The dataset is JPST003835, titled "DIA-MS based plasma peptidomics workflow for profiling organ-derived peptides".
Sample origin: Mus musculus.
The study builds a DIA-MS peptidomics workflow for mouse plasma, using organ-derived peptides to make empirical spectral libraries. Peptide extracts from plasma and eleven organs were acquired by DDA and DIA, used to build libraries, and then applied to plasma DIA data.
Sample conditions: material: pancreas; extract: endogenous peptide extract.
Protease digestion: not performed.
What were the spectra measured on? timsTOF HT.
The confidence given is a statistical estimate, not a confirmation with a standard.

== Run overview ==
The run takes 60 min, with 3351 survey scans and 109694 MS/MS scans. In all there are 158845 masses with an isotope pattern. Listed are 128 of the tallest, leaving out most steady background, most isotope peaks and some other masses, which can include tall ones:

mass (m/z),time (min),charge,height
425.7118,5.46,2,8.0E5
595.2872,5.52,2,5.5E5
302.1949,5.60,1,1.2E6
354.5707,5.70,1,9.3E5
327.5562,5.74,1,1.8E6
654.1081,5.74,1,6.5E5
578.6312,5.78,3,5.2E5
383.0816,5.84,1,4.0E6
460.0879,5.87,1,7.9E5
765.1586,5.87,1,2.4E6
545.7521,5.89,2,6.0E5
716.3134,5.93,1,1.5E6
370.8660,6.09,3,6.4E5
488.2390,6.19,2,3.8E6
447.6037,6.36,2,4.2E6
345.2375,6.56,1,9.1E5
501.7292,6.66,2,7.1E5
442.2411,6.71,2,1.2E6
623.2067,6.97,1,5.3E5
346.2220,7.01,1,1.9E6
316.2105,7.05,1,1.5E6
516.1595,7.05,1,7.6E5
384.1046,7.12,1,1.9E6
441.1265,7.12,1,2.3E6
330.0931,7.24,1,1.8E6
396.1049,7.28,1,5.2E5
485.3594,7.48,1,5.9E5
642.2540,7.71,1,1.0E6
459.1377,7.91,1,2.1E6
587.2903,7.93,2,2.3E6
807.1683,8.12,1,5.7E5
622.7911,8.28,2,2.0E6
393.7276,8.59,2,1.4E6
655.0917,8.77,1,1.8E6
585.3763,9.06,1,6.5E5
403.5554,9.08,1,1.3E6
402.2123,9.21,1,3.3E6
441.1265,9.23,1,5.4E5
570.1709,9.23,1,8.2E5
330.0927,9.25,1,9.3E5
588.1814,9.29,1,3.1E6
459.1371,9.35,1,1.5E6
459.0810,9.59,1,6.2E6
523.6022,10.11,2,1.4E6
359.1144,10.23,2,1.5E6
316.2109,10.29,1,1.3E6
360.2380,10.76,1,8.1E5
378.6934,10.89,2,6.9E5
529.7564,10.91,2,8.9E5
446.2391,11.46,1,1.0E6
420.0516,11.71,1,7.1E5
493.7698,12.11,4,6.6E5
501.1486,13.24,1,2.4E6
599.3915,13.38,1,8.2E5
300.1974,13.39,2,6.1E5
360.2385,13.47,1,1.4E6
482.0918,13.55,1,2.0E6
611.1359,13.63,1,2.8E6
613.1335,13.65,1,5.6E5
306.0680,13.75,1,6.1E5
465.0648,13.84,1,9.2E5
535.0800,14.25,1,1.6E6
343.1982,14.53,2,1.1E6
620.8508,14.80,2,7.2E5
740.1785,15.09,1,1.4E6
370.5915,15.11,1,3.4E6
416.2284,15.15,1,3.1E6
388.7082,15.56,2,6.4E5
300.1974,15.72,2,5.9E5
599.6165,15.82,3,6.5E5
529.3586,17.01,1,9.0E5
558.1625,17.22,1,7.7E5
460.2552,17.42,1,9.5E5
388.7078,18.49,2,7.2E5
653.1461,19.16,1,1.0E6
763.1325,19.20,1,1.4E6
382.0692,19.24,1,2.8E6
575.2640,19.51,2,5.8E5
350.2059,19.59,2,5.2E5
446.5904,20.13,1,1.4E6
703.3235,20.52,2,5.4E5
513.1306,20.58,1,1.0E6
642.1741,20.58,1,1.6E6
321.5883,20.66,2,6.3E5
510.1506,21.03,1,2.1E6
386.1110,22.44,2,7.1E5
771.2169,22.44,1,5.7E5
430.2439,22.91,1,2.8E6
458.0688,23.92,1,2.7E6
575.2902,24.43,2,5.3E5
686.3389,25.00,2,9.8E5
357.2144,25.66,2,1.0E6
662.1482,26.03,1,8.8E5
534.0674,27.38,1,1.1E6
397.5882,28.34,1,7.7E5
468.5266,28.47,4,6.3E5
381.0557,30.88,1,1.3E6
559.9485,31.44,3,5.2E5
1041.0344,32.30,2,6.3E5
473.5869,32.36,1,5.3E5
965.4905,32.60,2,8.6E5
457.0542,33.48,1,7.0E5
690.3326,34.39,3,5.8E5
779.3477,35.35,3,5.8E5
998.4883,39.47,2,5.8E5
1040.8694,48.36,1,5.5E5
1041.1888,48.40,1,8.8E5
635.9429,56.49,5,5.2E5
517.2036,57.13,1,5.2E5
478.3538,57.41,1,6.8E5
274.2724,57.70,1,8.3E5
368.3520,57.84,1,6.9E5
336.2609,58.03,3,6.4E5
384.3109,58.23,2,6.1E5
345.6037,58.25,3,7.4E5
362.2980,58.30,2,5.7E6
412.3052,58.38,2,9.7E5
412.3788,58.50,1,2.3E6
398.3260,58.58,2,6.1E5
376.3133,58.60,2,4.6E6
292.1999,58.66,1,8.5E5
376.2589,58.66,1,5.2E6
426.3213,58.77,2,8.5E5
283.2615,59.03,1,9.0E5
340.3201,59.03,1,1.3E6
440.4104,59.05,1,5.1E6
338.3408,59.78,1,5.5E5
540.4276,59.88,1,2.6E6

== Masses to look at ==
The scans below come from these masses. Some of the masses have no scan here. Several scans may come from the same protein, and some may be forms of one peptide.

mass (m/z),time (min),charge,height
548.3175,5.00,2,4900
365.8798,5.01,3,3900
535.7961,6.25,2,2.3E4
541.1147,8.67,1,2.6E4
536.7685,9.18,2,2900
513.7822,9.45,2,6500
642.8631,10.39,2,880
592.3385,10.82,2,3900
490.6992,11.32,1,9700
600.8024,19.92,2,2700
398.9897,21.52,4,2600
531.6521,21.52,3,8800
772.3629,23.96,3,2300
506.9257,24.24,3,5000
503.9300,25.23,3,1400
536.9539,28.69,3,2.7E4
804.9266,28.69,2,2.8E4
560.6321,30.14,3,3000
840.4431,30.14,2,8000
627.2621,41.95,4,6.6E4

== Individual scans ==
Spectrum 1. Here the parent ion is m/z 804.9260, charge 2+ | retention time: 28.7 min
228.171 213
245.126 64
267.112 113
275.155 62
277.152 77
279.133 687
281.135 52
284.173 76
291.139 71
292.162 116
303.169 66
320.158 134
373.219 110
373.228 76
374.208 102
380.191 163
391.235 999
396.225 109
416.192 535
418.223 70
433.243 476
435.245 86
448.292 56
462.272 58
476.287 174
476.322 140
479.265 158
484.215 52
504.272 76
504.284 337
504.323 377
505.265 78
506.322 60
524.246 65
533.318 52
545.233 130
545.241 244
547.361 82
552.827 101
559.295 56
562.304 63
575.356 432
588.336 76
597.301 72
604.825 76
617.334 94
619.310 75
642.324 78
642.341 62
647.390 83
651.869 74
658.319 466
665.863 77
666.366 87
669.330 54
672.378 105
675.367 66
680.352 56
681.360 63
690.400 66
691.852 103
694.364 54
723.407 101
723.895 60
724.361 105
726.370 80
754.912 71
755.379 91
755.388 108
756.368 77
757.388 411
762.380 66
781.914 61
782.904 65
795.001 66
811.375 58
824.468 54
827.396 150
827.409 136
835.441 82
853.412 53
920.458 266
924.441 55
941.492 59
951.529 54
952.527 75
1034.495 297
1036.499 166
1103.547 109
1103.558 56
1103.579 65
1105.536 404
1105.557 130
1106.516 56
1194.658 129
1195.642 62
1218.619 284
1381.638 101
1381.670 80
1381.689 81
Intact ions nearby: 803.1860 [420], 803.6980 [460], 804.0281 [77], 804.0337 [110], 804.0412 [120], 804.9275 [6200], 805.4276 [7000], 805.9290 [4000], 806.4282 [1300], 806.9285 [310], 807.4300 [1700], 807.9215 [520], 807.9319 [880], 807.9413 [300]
Peak annotations:
279.133 → y2
416.192 → y3
545.233 → y4
658.319 → y5
757.388 → y6
920.458 → y7
1034.495 → y8
1105.536 → y9
1218.619 → y10
1381.670 → y11
755.388 → y12^2
228.171 → b2
391.235 → b3
504.323 → b4
575.356 → b5
951.529 → b8
665.863 → b11^2
373.219 → b3-18
374.208 → b3-17
672.378 → b6-17
835.441 → b7-17
418.223 → b7-17^2
588.336 → b10-18^2
476.322 → a4
547.361 → a5
380.191 → int LEH
476.287 → int KYIA
479.265 → int VLEH
505.265 → int YVLE
666.366 → b11^2 13C
Top candidate: VKYIANYVLEHPY, very strong
Source protein: Carboxypeptidase B (Cpb1, B2RS76)

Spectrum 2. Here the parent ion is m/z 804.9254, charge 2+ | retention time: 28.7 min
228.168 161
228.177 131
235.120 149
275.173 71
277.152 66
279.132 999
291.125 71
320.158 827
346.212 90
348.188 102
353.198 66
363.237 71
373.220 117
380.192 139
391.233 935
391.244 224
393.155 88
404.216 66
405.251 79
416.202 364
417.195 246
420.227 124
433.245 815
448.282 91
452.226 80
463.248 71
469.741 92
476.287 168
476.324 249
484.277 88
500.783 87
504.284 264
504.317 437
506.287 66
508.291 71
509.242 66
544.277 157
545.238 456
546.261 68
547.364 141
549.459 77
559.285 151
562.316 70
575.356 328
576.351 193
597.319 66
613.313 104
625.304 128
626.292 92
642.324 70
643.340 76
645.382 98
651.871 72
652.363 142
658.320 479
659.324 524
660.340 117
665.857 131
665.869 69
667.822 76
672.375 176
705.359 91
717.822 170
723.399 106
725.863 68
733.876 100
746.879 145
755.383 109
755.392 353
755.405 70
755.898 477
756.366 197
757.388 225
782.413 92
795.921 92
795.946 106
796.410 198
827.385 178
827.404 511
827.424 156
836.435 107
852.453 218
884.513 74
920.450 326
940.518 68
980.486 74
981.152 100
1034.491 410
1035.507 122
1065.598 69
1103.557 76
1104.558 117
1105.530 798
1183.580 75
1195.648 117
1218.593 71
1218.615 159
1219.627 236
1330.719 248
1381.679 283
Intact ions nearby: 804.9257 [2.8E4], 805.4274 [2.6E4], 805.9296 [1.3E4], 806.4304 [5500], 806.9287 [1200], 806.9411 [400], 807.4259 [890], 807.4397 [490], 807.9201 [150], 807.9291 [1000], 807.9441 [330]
Same precursor as scan 1 and at about the same time. The peaks in common include that scan's y5, y6, y7, y8, y9, y10, y11 and y12^2.
Peak annotations:
279.132 → y2
545.238 → y4
658.320 → y5
757.388 → y6
920.450 → y7
1034.491 → y8
1105.530 → y9
1218.615 → y10
1381.679 → y11
755.392 → y12^2
228.168 → b2
391.233 → b3
504.317 → b4
575.356 → b5
852.453 → b7
1330.719 → b11
665.857 → b11^2
509.242 → y8-17^2
746.879 → y12-17^2
373.220 → b3-18
672.375 → b6-17
363.237 → a3
476.324 → a4
795.921 → p-18^2
796.410 → p-17^2
235.120 → int HP
277.152 → int YI
380.192 → int LEH
405.251 → int KYI
476.287 → int KYIA
755.898 → y12^2 13C
1219.627 → y10 13C
Top candidate: VKYIANYVLEHPY, very strong
Source protein: Carboxypeptidase B (Cpb1, B2RS76)

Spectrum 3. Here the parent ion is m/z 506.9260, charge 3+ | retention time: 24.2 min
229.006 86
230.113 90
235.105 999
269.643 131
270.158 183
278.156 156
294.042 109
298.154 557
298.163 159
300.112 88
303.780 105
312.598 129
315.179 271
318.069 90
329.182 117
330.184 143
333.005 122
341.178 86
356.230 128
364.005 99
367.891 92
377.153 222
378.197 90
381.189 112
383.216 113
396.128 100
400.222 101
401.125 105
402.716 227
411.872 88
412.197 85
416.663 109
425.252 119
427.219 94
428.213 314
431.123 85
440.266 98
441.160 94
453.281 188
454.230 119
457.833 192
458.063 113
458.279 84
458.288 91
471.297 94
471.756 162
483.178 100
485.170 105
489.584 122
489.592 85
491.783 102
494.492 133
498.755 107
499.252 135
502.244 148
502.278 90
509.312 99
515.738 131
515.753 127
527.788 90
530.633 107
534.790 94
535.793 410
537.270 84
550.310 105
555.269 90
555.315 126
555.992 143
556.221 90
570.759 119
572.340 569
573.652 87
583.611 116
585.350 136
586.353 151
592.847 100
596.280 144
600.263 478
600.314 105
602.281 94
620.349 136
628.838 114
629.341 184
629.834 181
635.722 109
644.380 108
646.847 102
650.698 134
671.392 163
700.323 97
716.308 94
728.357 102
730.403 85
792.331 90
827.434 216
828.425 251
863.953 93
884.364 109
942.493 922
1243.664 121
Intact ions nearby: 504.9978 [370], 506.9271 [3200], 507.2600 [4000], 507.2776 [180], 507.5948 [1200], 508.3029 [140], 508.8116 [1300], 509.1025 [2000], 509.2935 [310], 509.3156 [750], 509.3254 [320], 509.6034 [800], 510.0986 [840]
Peak annotations:
471.297 → y4
572.340 → y5
730.403 → y7
942.493 → y9
471.756 → y9^2
535.793 → y10^2
628.838 → y11^2
453.281 → y4-18
555.315 → y5-17
278.156 → y5-17^2
827.434 → y8-18
828.425 → y8-17
515.738 → b9-18^2
235.105 → a2
329.182 → int TQV
356.230 → int QVK
400.222 → int ATQV
428.213 → int KPDS
600.263 → int PDSATQ
Top candidate: DFWKPDSATQVKP, very strong
Source protein: Carboxypeptidase B (Cpb1, B2RS76)

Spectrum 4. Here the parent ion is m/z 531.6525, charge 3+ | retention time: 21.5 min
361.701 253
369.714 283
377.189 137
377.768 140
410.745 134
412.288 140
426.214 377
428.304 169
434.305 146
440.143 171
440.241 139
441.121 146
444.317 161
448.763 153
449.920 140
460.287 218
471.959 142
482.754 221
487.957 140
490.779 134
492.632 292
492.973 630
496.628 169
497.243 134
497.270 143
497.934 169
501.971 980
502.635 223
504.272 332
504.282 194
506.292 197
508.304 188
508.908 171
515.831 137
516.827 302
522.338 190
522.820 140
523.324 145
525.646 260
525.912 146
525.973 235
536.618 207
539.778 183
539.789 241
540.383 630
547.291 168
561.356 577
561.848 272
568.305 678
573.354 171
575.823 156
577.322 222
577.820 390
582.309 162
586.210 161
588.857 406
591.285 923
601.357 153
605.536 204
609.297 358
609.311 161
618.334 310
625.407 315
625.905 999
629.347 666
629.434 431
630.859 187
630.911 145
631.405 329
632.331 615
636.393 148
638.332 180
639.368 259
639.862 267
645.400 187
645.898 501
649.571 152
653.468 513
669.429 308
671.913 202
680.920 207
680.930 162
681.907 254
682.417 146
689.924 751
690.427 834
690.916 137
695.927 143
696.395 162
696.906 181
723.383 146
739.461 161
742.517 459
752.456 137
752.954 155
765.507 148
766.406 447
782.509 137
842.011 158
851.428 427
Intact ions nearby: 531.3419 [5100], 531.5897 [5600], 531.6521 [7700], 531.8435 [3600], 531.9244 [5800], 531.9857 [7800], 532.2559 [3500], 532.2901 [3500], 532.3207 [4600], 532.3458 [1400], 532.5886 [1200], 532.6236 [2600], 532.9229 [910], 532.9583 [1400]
Peak annotations:
444.317 → y4
629.434 → y6
742.517 → y7
561.356 → y10^2
625.407 → y11^2
689.924 → y12^2
460.287 → y12^3
739.461 → y13^2
609.297 → b5
361.701 → b6^2
851.428 → b7
426.214 → b7^2
482.754 → b8^2
639.368 → b11^2
752.456 → b13^2
680.920 → y12-18^2
591.285 → b5-18
630.859 → b11-17^2
525.646 → p-18^3
525.973 → p-17^3
690.427 → y12^2 13C
752.954 → b13^2 13C
Top candidate: DVEKHLELGKKLLA, very strong
Source protein: DnaJ homolog subfamily C member 3 (Dnajc3, Q91YW3)

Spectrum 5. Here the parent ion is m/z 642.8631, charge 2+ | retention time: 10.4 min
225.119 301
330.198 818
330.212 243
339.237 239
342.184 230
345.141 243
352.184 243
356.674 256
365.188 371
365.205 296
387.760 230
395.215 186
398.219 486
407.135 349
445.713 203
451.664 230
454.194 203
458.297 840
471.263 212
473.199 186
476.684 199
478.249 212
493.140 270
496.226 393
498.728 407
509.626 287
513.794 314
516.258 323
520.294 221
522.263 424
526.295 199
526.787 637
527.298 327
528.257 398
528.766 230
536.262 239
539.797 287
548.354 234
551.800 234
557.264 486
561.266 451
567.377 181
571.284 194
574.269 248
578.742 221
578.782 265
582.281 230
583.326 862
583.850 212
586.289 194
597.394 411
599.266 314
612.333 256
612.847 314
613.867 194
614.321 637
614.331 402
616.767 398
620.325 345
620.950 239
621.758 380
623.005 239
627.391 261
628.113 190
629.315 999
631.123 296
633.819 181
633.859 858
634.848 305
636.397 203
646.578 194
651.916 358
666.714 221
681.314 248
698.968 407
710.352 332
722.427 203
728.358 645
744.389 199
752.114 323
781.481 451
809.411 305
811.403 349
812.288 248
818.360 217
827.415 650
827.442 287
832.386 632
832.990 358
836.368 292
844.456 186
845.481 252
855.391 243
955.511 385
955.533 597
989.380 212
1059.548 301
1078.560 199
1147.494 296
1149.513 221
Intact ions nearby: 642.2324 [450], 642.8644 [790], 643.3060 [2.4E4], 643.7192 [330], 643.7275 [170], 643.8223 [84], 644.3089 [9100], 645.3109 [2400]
Peak annotations:
330.198 → y3
458.297 → y4
1059.548 → y10
728.358 → b7
827.415 → b8
955.511 → b9
478.249 → b9^2
526.787 → b10^2
583.326 → b11^2
582.281 → b6-18
710.352 → b7-18
809.411 → b8-18
633.859 → p-18^2
339.237 → int KPL
Top candidate: KPDSATQVKPLT, very strong
Source protein: Carboxypeptidase B (Cpb1, B2RS76)

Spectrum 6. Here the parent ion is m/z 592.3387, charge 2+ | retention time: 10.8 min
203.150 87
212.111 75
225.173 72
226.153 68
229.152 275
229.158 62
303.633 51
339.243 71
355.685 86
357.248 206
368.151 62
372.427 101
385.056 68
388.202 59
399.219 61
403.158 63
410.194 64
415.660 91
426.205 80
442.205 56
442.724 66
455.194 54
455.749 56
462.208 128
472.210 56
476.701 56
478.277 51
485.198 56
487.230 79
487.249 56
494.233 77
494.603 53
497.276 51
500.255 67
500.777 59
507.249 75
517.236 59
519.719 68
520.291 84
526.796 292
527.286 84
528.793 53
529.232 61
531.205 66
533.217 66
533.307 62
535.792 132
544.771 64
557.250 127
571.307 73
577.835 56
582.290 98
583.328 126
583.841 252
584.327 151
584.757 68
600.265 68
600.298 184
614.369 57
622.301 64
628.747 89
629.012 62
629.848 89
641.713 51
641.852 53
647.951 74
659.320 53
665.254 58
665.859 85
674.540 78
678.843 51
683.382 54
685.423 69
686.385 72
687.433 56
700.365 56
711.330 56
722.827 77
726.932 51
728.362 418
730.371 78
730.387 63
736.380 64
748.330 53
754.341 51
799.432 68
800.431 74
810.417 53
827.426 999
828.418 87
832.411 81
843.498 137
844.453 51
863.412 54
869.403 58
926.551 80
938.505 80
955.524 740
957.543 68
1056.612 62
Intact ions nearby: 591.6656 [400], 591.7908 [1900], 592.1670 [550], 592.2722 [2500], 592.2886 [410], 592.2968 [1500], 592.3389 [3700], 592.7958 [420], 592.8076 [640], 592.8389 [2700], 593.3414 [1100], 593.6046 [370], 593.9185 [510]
Relative to scan 5, the neutral mass is about 101.05 Da lighter. Recurring here: that scan's b7, b8, b9 and b10^2. Shifted by that mass: scan 5's y3 to 229.152 (y2 here), y4 to 357.248 (y3 here).
Peak annotations:
229.152 → y2
357.248 → y3
685.423 → y6
843.498 → y8
226.153 → b2
600.298 → b6
728.362 → b7
827.426 → b8
955.524 → b9
526.796 → b10^2
582.290 → b6-18
711.330 → b7-17
938.505 → b9-17
700.365 → a7
799.432 → a8
583.328 → p-18^2
600.265 → int PDSATQ
Top candidate: KPDSATQVKPL, very strong
Source protein: Carboxypeptidase B (Cpb1, B2RS76)

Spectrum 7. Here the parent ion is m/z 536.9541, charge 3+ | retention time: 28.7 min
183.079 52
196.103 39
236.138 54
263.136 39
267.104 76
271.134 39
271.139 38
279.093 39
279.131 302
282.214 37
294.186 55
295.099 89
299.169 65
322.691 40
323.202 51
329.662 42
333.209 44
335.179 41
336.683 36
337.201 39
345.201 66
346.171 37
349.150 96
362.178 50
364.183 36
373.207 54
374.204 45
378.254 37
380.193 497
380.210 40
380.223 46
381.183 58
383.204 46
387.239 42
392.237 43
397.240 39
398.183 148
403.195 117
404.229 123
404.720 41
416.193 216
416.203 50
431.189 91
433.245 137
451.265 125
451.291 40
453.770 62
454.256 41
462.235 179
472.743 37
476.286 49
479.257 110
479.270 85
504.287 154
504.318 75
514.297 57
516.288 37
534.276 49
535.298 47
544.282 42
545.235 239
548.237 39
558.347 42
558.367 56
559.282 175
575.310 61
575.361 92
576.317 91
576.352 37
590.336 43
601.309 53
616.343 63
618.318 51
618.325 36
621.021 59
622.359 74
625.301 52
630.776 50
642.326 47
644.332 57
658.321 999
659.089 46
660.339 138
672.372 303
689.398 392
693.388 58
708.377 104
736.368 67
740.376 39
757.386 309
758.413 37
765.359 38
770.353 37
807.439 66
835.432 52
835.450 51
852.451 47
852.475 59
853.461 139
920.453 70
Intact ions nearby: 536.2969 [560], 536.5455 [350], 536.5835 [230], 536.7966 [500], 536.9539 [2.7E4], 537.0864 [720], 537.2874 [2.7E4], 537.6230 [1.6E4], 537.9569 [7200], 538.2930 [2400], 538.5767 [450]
The same neutral mass as scan 1, at another charge and at about the same time. Shared peaks include that scan's b4, b5, y2, y3, y4, y5, y6 and y7.
Peak annotations:
279.131 → y2
416.193 → y3
545.235 → y4
658.321 → y5
329.662 → y5^2
757.386 → y6
920.453 → y7
504.318 → b4
575.361 → b5
689.398 → b6
345.201 → b6^2
852.451 → b7
398.183 → y3-18
601.309 → y10-17^2
374.204 → b3-17
672.372 → b6-17
835.432 → b7-17
299.169 → int IAN
349.150 → int ANY
380.193 → int LEH
462.235 → int YIAN
476.286 → int KYIA
Top candidate: VKYIANYVLEHPY, very strong
Source protein: Carboxypeptidase B (Cpb1, B2RS76)

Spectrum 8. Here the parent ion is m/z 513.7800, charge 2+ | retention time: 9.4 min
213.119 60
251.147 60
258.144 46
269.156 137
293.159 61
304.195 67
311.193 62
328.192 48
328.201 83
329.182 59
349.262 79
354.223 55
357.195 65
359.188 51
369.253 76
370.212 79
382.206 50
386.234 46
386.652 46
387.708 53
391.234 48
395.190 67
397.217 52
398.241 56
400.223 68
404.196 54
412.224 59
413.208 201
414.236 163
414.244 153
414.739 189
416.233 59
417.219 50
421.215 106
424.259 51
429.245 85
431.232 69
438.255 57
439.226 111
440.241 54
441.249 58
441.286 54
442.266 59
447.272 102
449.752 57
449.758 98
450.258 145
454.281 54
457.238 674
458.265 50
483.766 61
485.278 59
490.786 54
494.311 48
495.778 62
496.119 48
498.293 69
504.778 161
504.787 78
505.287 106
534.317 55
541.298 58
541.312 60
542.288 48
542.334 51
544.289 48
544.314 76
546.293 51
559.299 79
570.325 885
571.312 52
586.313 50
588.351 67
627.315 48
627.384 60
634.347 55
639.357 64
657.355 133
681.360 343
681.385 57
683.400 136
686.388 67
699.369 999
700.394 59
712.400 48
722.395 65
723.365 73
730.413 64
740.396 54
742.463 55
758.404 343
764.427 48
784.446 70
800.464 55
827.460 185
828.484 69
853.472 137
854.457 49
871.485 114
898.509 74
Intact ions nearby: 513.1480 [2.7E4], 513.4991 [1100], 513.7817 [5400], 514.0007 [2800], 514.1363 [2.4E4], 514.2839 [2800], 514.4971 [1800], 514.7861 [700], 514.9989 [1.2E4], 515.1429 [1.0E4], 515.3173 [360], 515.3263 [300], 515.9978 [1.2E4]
Peak annotations:
269.156 → y2
370.212 → y3
699.369 → y6
827.460 → y7
414.236 → y7^2
898.509 → y8
449.752 → y8^2
485.278 → y9^2
328.201 → b4
457.238 → b5
570.325 → b6
657.355 → b7
329.182 → b7^2
758.404 → b8
871.485 → b9
681.360 → y6-18
439.226 → b5-18
639.357 → b7-18
740.396 → b8-18
853.472 → b9-18
854.457 → b9-17
429.245 → a5
542.334 → a6
730.413 → a8
504.778 → p-18^2
258.144 → int KE
442.266 → int AKEL
458.265 → int KELS
Top candidate: GAAKELSTLH, strong
Source protein: Carboxypeptidase B (Cpb1, B2RS76)

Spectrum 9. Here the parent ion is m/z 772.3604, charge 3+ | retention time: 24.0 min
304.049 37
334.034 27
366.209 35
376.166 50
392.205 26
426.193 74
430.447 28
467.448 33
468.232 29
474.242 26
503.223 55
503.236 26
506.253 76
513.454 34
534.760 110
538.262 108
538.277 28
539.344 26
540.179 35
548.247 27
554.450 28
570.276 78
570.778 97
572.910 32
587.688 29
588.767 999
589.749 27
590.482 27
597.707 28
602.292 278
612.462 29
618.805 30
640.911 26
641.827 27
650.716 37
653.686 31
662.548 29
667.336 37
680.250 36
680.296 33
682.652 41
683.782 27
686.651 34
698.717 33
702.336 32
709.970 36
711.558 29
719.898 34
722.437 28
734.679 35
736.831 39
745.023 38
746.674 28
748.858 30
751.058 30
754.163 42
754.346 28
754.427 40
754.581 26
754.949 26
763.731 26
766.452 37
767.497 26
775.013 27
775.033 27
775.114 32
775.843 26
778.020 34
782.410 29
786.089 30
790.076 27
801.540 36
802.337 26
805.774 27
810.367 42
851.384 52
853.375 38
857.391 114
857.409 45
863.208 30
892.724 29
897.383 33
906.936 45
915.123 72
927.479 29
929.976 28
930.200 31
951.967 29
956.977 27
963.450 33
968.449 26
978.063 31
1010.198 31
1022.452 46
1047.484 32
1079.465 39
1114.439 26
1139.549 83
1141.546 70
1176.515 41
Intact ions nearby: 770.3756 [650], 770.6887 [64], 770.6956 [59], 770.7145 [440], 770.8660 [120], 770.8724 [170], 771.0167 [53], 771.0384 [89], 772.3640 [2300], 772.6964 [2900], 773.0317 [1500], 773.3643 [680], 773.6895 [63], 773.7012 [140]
Peak annotations:
851.384 → y8
426.193 → y8^2
1079.465 → y10
1176.515 → y11
588.767 → y11^2
736.831 → y15^2
857.391 → y18^2
906.936 → y19^2
503.223 → b4
602.292 → b5
1139.549 → b12
Top candidate: NPYQVPSGPAGAPPMPGGPHSYH, strong
Source protein: MAPK-interacting and spindle-stabilizing protein-like (Mapk1ip1l, Q8BH93)

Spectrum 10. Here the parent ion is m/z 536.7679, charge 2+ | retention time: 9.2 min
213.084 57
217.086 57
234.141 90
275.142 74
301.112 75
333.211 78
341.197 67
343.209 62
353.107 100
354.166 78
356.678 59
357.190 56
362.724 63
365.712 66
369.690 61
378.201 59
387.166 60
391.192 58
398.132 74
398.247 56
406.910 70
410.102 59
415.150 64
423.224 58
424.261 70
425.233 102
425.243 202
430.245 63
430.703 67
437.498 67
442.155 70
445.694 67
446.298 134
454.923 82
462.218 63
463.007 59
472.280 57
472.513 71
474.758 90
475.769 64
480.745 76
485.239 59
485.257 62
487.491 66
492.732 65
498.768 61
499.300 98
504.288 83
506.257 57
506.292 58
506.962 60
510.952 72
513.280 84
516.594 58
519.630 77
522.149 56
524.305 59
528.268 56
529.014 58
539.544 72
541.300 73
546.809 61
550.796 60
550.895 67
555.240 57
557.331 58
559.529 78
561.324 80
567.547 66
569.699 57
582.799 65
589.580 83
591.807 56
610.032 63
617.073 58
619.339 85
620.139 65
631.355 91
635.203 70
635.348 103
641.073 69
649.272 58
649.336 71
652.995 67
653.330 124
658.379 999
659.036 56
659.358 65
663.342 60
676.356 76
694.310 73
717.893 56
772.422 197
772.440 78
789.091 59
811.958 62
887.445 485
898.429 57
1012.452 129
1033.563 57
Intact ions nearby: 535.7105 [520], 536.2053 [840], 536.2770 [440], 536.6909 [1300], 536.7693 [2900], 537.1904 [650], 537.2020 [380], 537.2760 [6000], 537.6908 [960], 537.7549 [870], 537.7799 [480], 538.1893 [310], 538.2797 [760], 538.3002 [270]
Peak annotations:
234.141 → y2
333.211 → y3
446.298 → y4
561.324 → y5
658.379 → y6
772.422 → y7
887.445 → y8
301.112 → b3
415.150 → b4
378.201 → y7-17^2
492.732 → y9-17^2
398.132 → b4-17
442.155 → int DNPD
Top candidate: ANDNPDLVSK, very strong
Source protein: Carboxypeptidase B (Cpb1, B2RS76)

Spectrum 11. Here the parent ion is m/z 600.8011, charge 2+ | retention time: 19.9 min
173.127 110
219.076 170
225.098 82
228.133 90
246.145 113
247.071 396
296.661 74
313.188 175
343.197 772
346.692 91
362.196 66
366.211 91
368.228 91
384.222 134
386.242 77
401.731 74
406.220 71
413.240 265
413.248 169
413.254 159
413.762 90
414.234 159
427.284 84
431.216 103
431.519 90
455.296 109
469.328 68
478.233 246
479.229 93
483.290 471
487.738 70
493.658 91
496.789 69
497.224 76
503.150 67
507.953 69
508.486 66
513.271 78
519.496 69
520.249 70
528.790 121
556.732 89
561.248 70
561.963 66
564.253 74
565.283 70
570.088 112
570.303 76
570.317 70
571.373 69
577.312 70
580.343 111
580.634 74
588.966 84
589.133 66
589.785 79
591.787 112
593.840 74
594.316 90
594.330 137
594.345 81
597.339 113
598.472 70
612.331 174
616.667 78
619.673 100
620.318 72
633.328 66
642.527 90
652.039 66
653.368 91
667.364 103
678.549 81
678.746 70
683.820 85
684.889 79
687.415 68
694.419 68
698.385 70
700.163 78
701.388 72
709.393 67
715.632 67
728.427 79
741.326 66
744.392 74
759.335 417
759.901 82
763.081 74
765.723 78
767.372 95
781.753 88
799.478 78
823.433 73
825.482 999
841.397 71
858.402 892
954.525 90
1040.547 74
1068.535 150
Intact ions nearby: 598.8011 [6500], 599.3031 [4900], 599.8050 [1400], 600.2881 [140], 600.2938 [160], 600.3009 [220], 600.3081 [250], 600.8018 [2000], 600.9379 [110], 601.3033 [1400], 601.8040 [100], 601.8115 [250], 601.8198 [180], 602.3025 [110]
Peak annotations:
246.145 → y2
343.197 → y3
728.427 → y7
825.482 → y8
413.248 → y8^2
954.525 → y9
247.071 → b2
759.335 → b7
858.402 → b8
478.233 → b9^2
1068.535 → b10
228.133 → y2-18
741.326 → b7-18
219.076 → a2
1040.547 → a10
591.787 → p-18^2
313.188 → int PSK
384.222 → int PSKA
386.242 → int SKAV
483.290 → int PSKAV
580.343 → int PSKAVP
Top candidate: DMEPSKAVPLN, very strong
Source protein: Vesicle-associated membrane protein-associated protein A (Vapa, Q9WV55)

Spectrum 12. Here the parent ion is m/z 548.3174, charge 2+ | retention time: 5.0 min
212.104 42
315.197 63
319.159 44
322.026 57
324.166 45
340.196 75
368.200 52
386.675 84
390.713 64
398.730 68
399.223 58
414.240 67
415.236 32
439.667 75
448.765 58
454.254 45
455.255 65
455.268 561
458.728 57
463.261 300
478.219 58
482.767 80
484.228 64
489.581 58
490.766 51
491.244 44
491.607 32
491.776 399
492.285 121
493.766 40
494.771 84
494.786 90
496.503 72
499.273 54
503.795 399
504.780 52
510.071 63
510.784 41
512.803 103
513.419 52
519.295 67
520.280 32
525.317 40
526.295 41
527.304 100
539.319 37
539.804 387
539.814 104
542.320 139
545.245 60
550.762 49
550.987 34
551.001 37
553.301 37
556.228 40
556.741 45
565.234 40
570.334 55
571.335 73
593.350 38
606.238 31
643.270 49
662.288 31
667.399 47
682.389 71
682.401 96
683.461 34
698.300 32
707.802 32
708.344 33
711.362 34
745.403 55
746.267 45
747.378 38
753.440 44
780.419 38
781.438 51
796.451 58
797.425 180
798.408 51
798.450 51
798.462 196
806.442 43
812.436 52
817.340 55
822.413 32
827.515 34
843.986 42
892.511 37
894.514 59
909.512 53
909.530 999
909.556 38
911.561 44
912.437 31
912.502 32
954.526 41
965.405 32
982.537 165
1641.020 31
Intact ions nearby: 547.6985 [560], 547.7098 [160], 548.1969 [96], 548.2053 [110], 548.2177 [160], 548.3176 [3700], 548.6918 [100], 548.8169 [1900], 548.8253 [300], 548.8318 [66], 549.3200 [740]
Peak annotations:
315.197 → y3
526.295 → y5
682.401 → y6
797.425 → y7
399.223 → y7^2
463.261 → y8^2
982.537 → y9
491.776 → y9^2
414.240 → b4
570.334 → b5
667.399 → b6
781.438 → b7
909.530 → b8
455.268 → b8^2
503.795 → b9^2
454.254 → y8-18^2
482.767 → y9-18^2
553.301 → b5-17
892.511 → b8-17
494.786 → b9-18^2
753.440 → a7
539.319 → p-18^2
539.804 → p-17^2
212.104 → int PN
Top candidate: IGKDRPNKPA, very strong
Source protein: Carboxypeptidase B (Cpb1, B2RS76)

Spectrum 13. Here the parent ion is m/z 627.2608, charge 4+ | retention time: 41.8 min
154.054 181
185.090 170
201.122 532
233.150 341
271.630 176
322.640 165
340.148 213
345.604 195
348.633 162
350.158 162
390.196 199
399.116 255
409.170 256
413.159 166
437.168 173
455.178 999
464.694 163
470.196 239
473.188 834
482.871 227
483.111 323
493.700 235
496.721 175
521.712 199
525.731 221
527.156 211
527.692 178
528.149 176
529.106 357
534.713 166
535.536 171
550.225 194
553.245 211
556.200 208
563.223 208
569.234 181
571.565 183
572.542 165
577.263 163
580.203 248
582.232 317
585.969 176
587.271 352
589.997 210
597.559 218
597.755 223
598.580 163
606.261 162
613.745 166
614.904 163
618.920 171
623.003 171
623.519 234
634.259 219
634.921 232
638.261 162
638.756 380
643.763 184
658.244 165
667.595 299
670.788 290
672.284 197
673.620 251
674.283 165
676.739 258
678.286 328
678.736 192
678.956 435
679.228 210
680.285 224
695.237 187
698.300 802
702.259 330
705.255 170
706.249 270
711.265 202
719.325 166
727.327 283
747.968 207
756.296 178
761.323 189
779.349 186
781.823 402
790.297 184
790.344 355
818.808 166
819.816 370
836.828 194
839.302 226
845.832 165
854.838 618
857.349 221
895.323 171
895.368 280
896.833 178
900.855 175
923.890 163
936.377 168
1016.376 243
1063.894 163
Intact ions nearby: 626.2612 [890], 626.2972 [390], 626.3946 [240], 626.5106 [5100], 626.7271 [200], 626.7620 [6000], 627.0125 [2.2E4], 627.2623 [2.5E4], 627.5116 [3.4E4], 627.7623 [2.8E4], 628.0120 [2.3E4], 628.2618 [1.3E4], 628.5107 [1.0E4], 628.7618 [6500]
Peak annotations: no ion series assigned
Top candidate: no reliable match

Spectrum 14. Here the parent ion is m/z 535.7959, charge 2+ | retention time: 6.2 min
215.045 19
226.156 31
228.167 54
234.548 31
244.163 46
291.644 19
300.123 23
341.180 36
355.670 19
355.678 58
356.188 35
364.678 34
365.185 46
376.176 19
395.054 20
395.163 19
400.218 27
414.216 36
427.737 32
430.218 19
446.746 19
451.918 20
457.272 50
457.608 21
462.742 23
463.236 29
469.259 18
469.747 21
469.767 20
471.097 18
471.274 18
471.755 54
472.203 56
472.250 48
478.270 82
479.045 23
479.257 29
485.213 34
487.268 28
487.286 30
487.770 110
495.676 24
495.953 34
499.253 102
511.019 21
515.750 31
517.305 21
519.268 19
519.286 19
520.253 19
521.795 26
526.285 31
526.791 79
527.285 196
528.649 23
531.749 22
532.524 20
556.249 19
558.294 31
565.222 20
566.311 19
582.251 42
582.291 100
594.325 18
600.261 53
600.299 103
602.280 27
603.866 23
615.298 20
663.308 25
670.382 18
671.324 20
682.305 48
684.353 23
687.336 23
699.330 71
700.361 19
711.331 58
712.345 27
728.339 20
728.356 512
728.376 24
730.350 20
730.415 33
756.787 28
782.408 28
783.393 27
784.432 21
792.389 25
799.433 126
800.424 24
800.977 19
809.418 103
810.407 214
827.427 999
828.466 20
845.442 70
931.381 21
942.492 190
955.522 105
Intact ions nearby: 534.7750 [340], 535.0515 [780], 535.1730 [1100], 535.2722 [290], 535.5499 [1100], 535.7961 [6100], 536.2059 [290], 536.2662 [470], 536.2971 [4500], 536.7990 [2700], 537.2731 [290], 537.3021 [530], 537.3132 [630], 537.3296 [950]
Compared with scan 6, the neutral mass is about 113.09 Da lighter. Recurring here: that scan's b2, b6, b7, b8 and b9. Shifted by that mass: that scan's y3 to 244.163 (y2 here), y8 to 730.415 (y7 here).
Peak annotations:
244.163 → y2
730.415 → y7
845.442 → y8
942.492 → y9
471.755 → y9^2
226.156 → b2
341.180 → b3
499.253 → b5
600.299 → b6
728.356 → b7
364.678 → b7^2
827.427 → b8
414.216 → b8^2
955.522 → b9
478.270 → b9^2
462.742 → y9-18^2
463.236 → y9-17^2
582.291 → b6-18
291.644 → b6-18^2
711.331 → b7-17
355.678 → b7-18^2
809.418 → b8-18
810.407 → b8-17
469.259 → b9-18^2
469.747 → b9-17^2
700.361 → a7
799.433 → a8
526.791 → p-18^2
527.285 → p-17^2
400.218 → int ATQV
472.203 → int PDSAT
600.261 → int PDSATQ
Top candidate: KPDSATQVKP, very strong
Source protein: Carboxypeptidase B (Cpb1, B2RS76)

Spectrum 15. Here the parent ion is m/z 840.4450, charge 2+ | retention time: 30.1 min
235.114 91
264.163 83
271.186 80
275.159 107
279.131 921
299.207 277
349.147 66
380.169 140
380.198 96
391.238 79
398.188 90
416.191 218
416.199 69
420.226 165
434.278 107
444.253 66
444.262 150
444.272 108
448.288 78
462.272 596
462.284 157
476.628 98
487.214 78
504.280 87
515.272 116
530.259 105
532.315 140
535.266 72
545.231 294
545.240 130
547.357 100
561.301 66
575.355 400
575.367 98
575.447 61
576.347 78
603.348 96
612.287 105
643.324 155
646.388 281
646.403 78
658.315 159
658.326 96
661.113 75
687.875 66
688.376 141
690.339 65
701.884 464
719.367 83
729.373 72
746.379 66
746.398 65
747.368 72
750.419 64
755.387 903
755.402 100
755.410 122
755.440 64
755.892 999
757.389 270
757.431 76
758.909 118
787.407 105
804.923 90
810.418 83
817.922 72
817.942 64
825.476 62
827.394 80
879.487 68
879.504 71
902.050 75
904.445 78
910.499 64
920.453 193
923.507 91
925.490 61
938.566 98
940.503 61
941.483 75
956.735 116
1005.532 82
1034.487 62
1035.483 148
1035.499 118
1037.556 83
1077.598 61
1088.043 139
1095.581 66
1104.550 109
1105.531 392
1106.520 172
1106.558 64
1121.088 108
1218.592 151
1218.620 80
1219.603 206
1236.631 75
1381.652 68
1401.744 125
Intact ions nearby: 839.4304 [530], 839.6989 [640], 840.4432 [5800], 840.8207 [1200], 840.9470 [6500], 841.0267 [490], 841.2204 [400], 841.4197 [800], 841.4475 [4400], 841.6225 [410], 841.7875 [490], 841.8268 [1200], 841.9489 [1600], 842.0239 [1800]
Compared with scan 7, the neutral mass is about 71.03 Da heavier. Recurring here: scan 7's y2, y3, y4, y5, y6 and y7. Shifted by that mass: scan 7's b4 to 575.355 (b5 here), b5 to 646.388 (b6 here), b7 to 923.507 (b8 here).
Peak annotations:
279.131 → y2
416.191 → y3
545.231 → y4
658.315 → y5
757.389 → y6
920.453 → y7
1034.487 → y8
1105.531 → y9
1218.620 → y10
1381.652 → y11
755.387 → y12^2
804.923 → y13^2
299.207 → b3
462.272 → b4
575.355 → b5
646.388 → b6
923.507 → b8
1401.744 → b12
746.379 → y12-18^2
444.262 → b4-18
1005.532 → b9-17
434.278 → a4
547.357 → a5
349.147 → int ANY
Top candidate: AVKYIANYVLEHPY, very strong
Source protein: Carboxypeptidase B (Cpb1, B2RS76)

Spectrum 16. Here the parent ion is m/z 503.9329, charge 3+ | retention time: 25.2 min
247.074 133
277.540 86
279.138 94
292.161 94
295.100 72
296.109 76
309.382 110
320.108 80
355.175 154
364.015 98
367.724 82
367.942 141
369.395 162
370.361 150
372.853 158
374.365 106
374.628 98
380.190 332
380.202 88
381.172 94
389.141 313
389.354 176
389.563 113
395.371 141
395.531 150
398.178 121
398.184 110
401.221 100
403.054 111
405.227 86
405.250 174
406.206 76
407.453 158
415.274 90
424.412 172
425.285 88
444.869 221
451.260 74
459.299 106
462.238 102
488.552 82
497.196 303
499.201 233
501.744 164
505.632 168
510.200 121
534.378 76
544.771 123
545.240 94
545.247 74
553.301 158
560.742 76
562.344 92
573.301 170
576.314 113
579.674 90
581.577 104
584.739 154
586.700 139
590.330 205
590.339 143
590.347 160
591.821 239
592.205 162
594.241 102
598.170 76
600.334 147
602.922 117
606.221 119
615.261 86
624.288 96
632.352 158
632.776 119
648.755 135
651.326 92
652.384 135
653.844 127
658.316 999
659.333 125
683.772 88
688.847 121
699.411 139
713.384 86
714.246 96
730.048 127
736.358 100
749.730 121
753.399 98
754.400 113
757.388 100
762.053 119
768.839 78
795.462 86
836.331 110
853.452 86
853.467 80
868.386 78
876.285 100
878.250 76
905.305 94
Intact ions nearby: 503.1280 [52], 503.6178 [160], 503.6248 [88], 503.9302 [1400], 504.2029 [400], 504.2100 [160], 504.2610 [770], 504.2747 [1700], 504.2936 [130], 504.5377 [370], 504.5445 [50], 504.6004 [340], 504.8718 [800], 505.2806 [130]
Compared with scan 2, this peptide measures about 99.06 Da lighter. Shared peaks include scan 2's y2, y4, y5 and y6. Moved by the same mass: that scan's b4 to 405.250 (b3 here), b7 to 753.399 (b6 here).
Peak annotations:
279.138 → y2
545.240 → y4
658.316 → y5
757.388 → y6
292.161 → b2
405.250 → b3
590.330 → b5
753.399 → b6
398.184 → y3-18
573.301 → b5-17
736.358 → b6-17
Top candidate: KYIANYVLEHPY, very strong
Source protein: Carboxypeptidase B (Cpb1, B2RS76)

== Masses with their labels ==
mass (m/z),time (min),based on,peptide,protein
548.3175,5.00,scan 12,IGKDRPNKPA,Cpb1
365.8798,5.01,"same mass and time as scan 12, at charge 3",IGKDRPNKPA,Cpb1
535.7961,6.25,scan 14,KPDSATQVKP,Cpb1
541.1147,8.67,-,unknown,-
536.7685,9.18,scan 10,ANDNPDLVSK,Cpb1
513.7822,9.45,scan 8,GAAKELSTLH,Cpb1
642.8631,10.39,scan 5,KPDSATQVKPLT,Cpb1
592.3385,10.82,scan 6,KPDSATQVKPL,Cpb1
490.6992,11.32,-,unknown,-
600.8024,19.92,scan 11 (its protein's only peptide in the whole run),DMEPSKAVPLN,Vapa (rests on one peptide)
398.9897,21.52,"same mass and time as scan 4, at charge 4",DVEKHLELGKKLLA,Dnajc3
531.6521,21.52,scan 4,DVEKHLELGKKLLA,Dnajc3
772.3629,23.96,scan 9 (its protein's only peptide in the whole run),NPYQVPSGPAGAPPMPGGPHSYH,Mapk1ip1l (rests on one peptide)
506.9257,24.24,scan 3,DFWKPDSATQVKP,Cpb1
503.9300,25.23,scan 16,KYIANYVLEHPY,Cpb1
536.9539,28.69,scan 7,VKYIANYVLEHPY,Cpb1
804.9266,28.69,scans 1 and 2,VKYIANYVLEHPY,Cpb1
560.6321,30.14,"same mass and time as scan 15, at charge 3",AVKYIANYVLEHPY,Cpb1
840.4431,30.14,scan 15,AVKYIANYVLEHPY,Cpb1
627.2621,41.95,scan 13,unknown,-

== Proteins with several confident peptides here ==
- Scans 1, 2, 3, 5, 6, 7, 8, 10, 12, 14, 15 and 16: 10 peptides of Carboxypeptidase B (Cpb1, B2RS76). These scans cover residues 49-63, 131-140, 157-166, 331-340 and 402-415 of its 415 residues.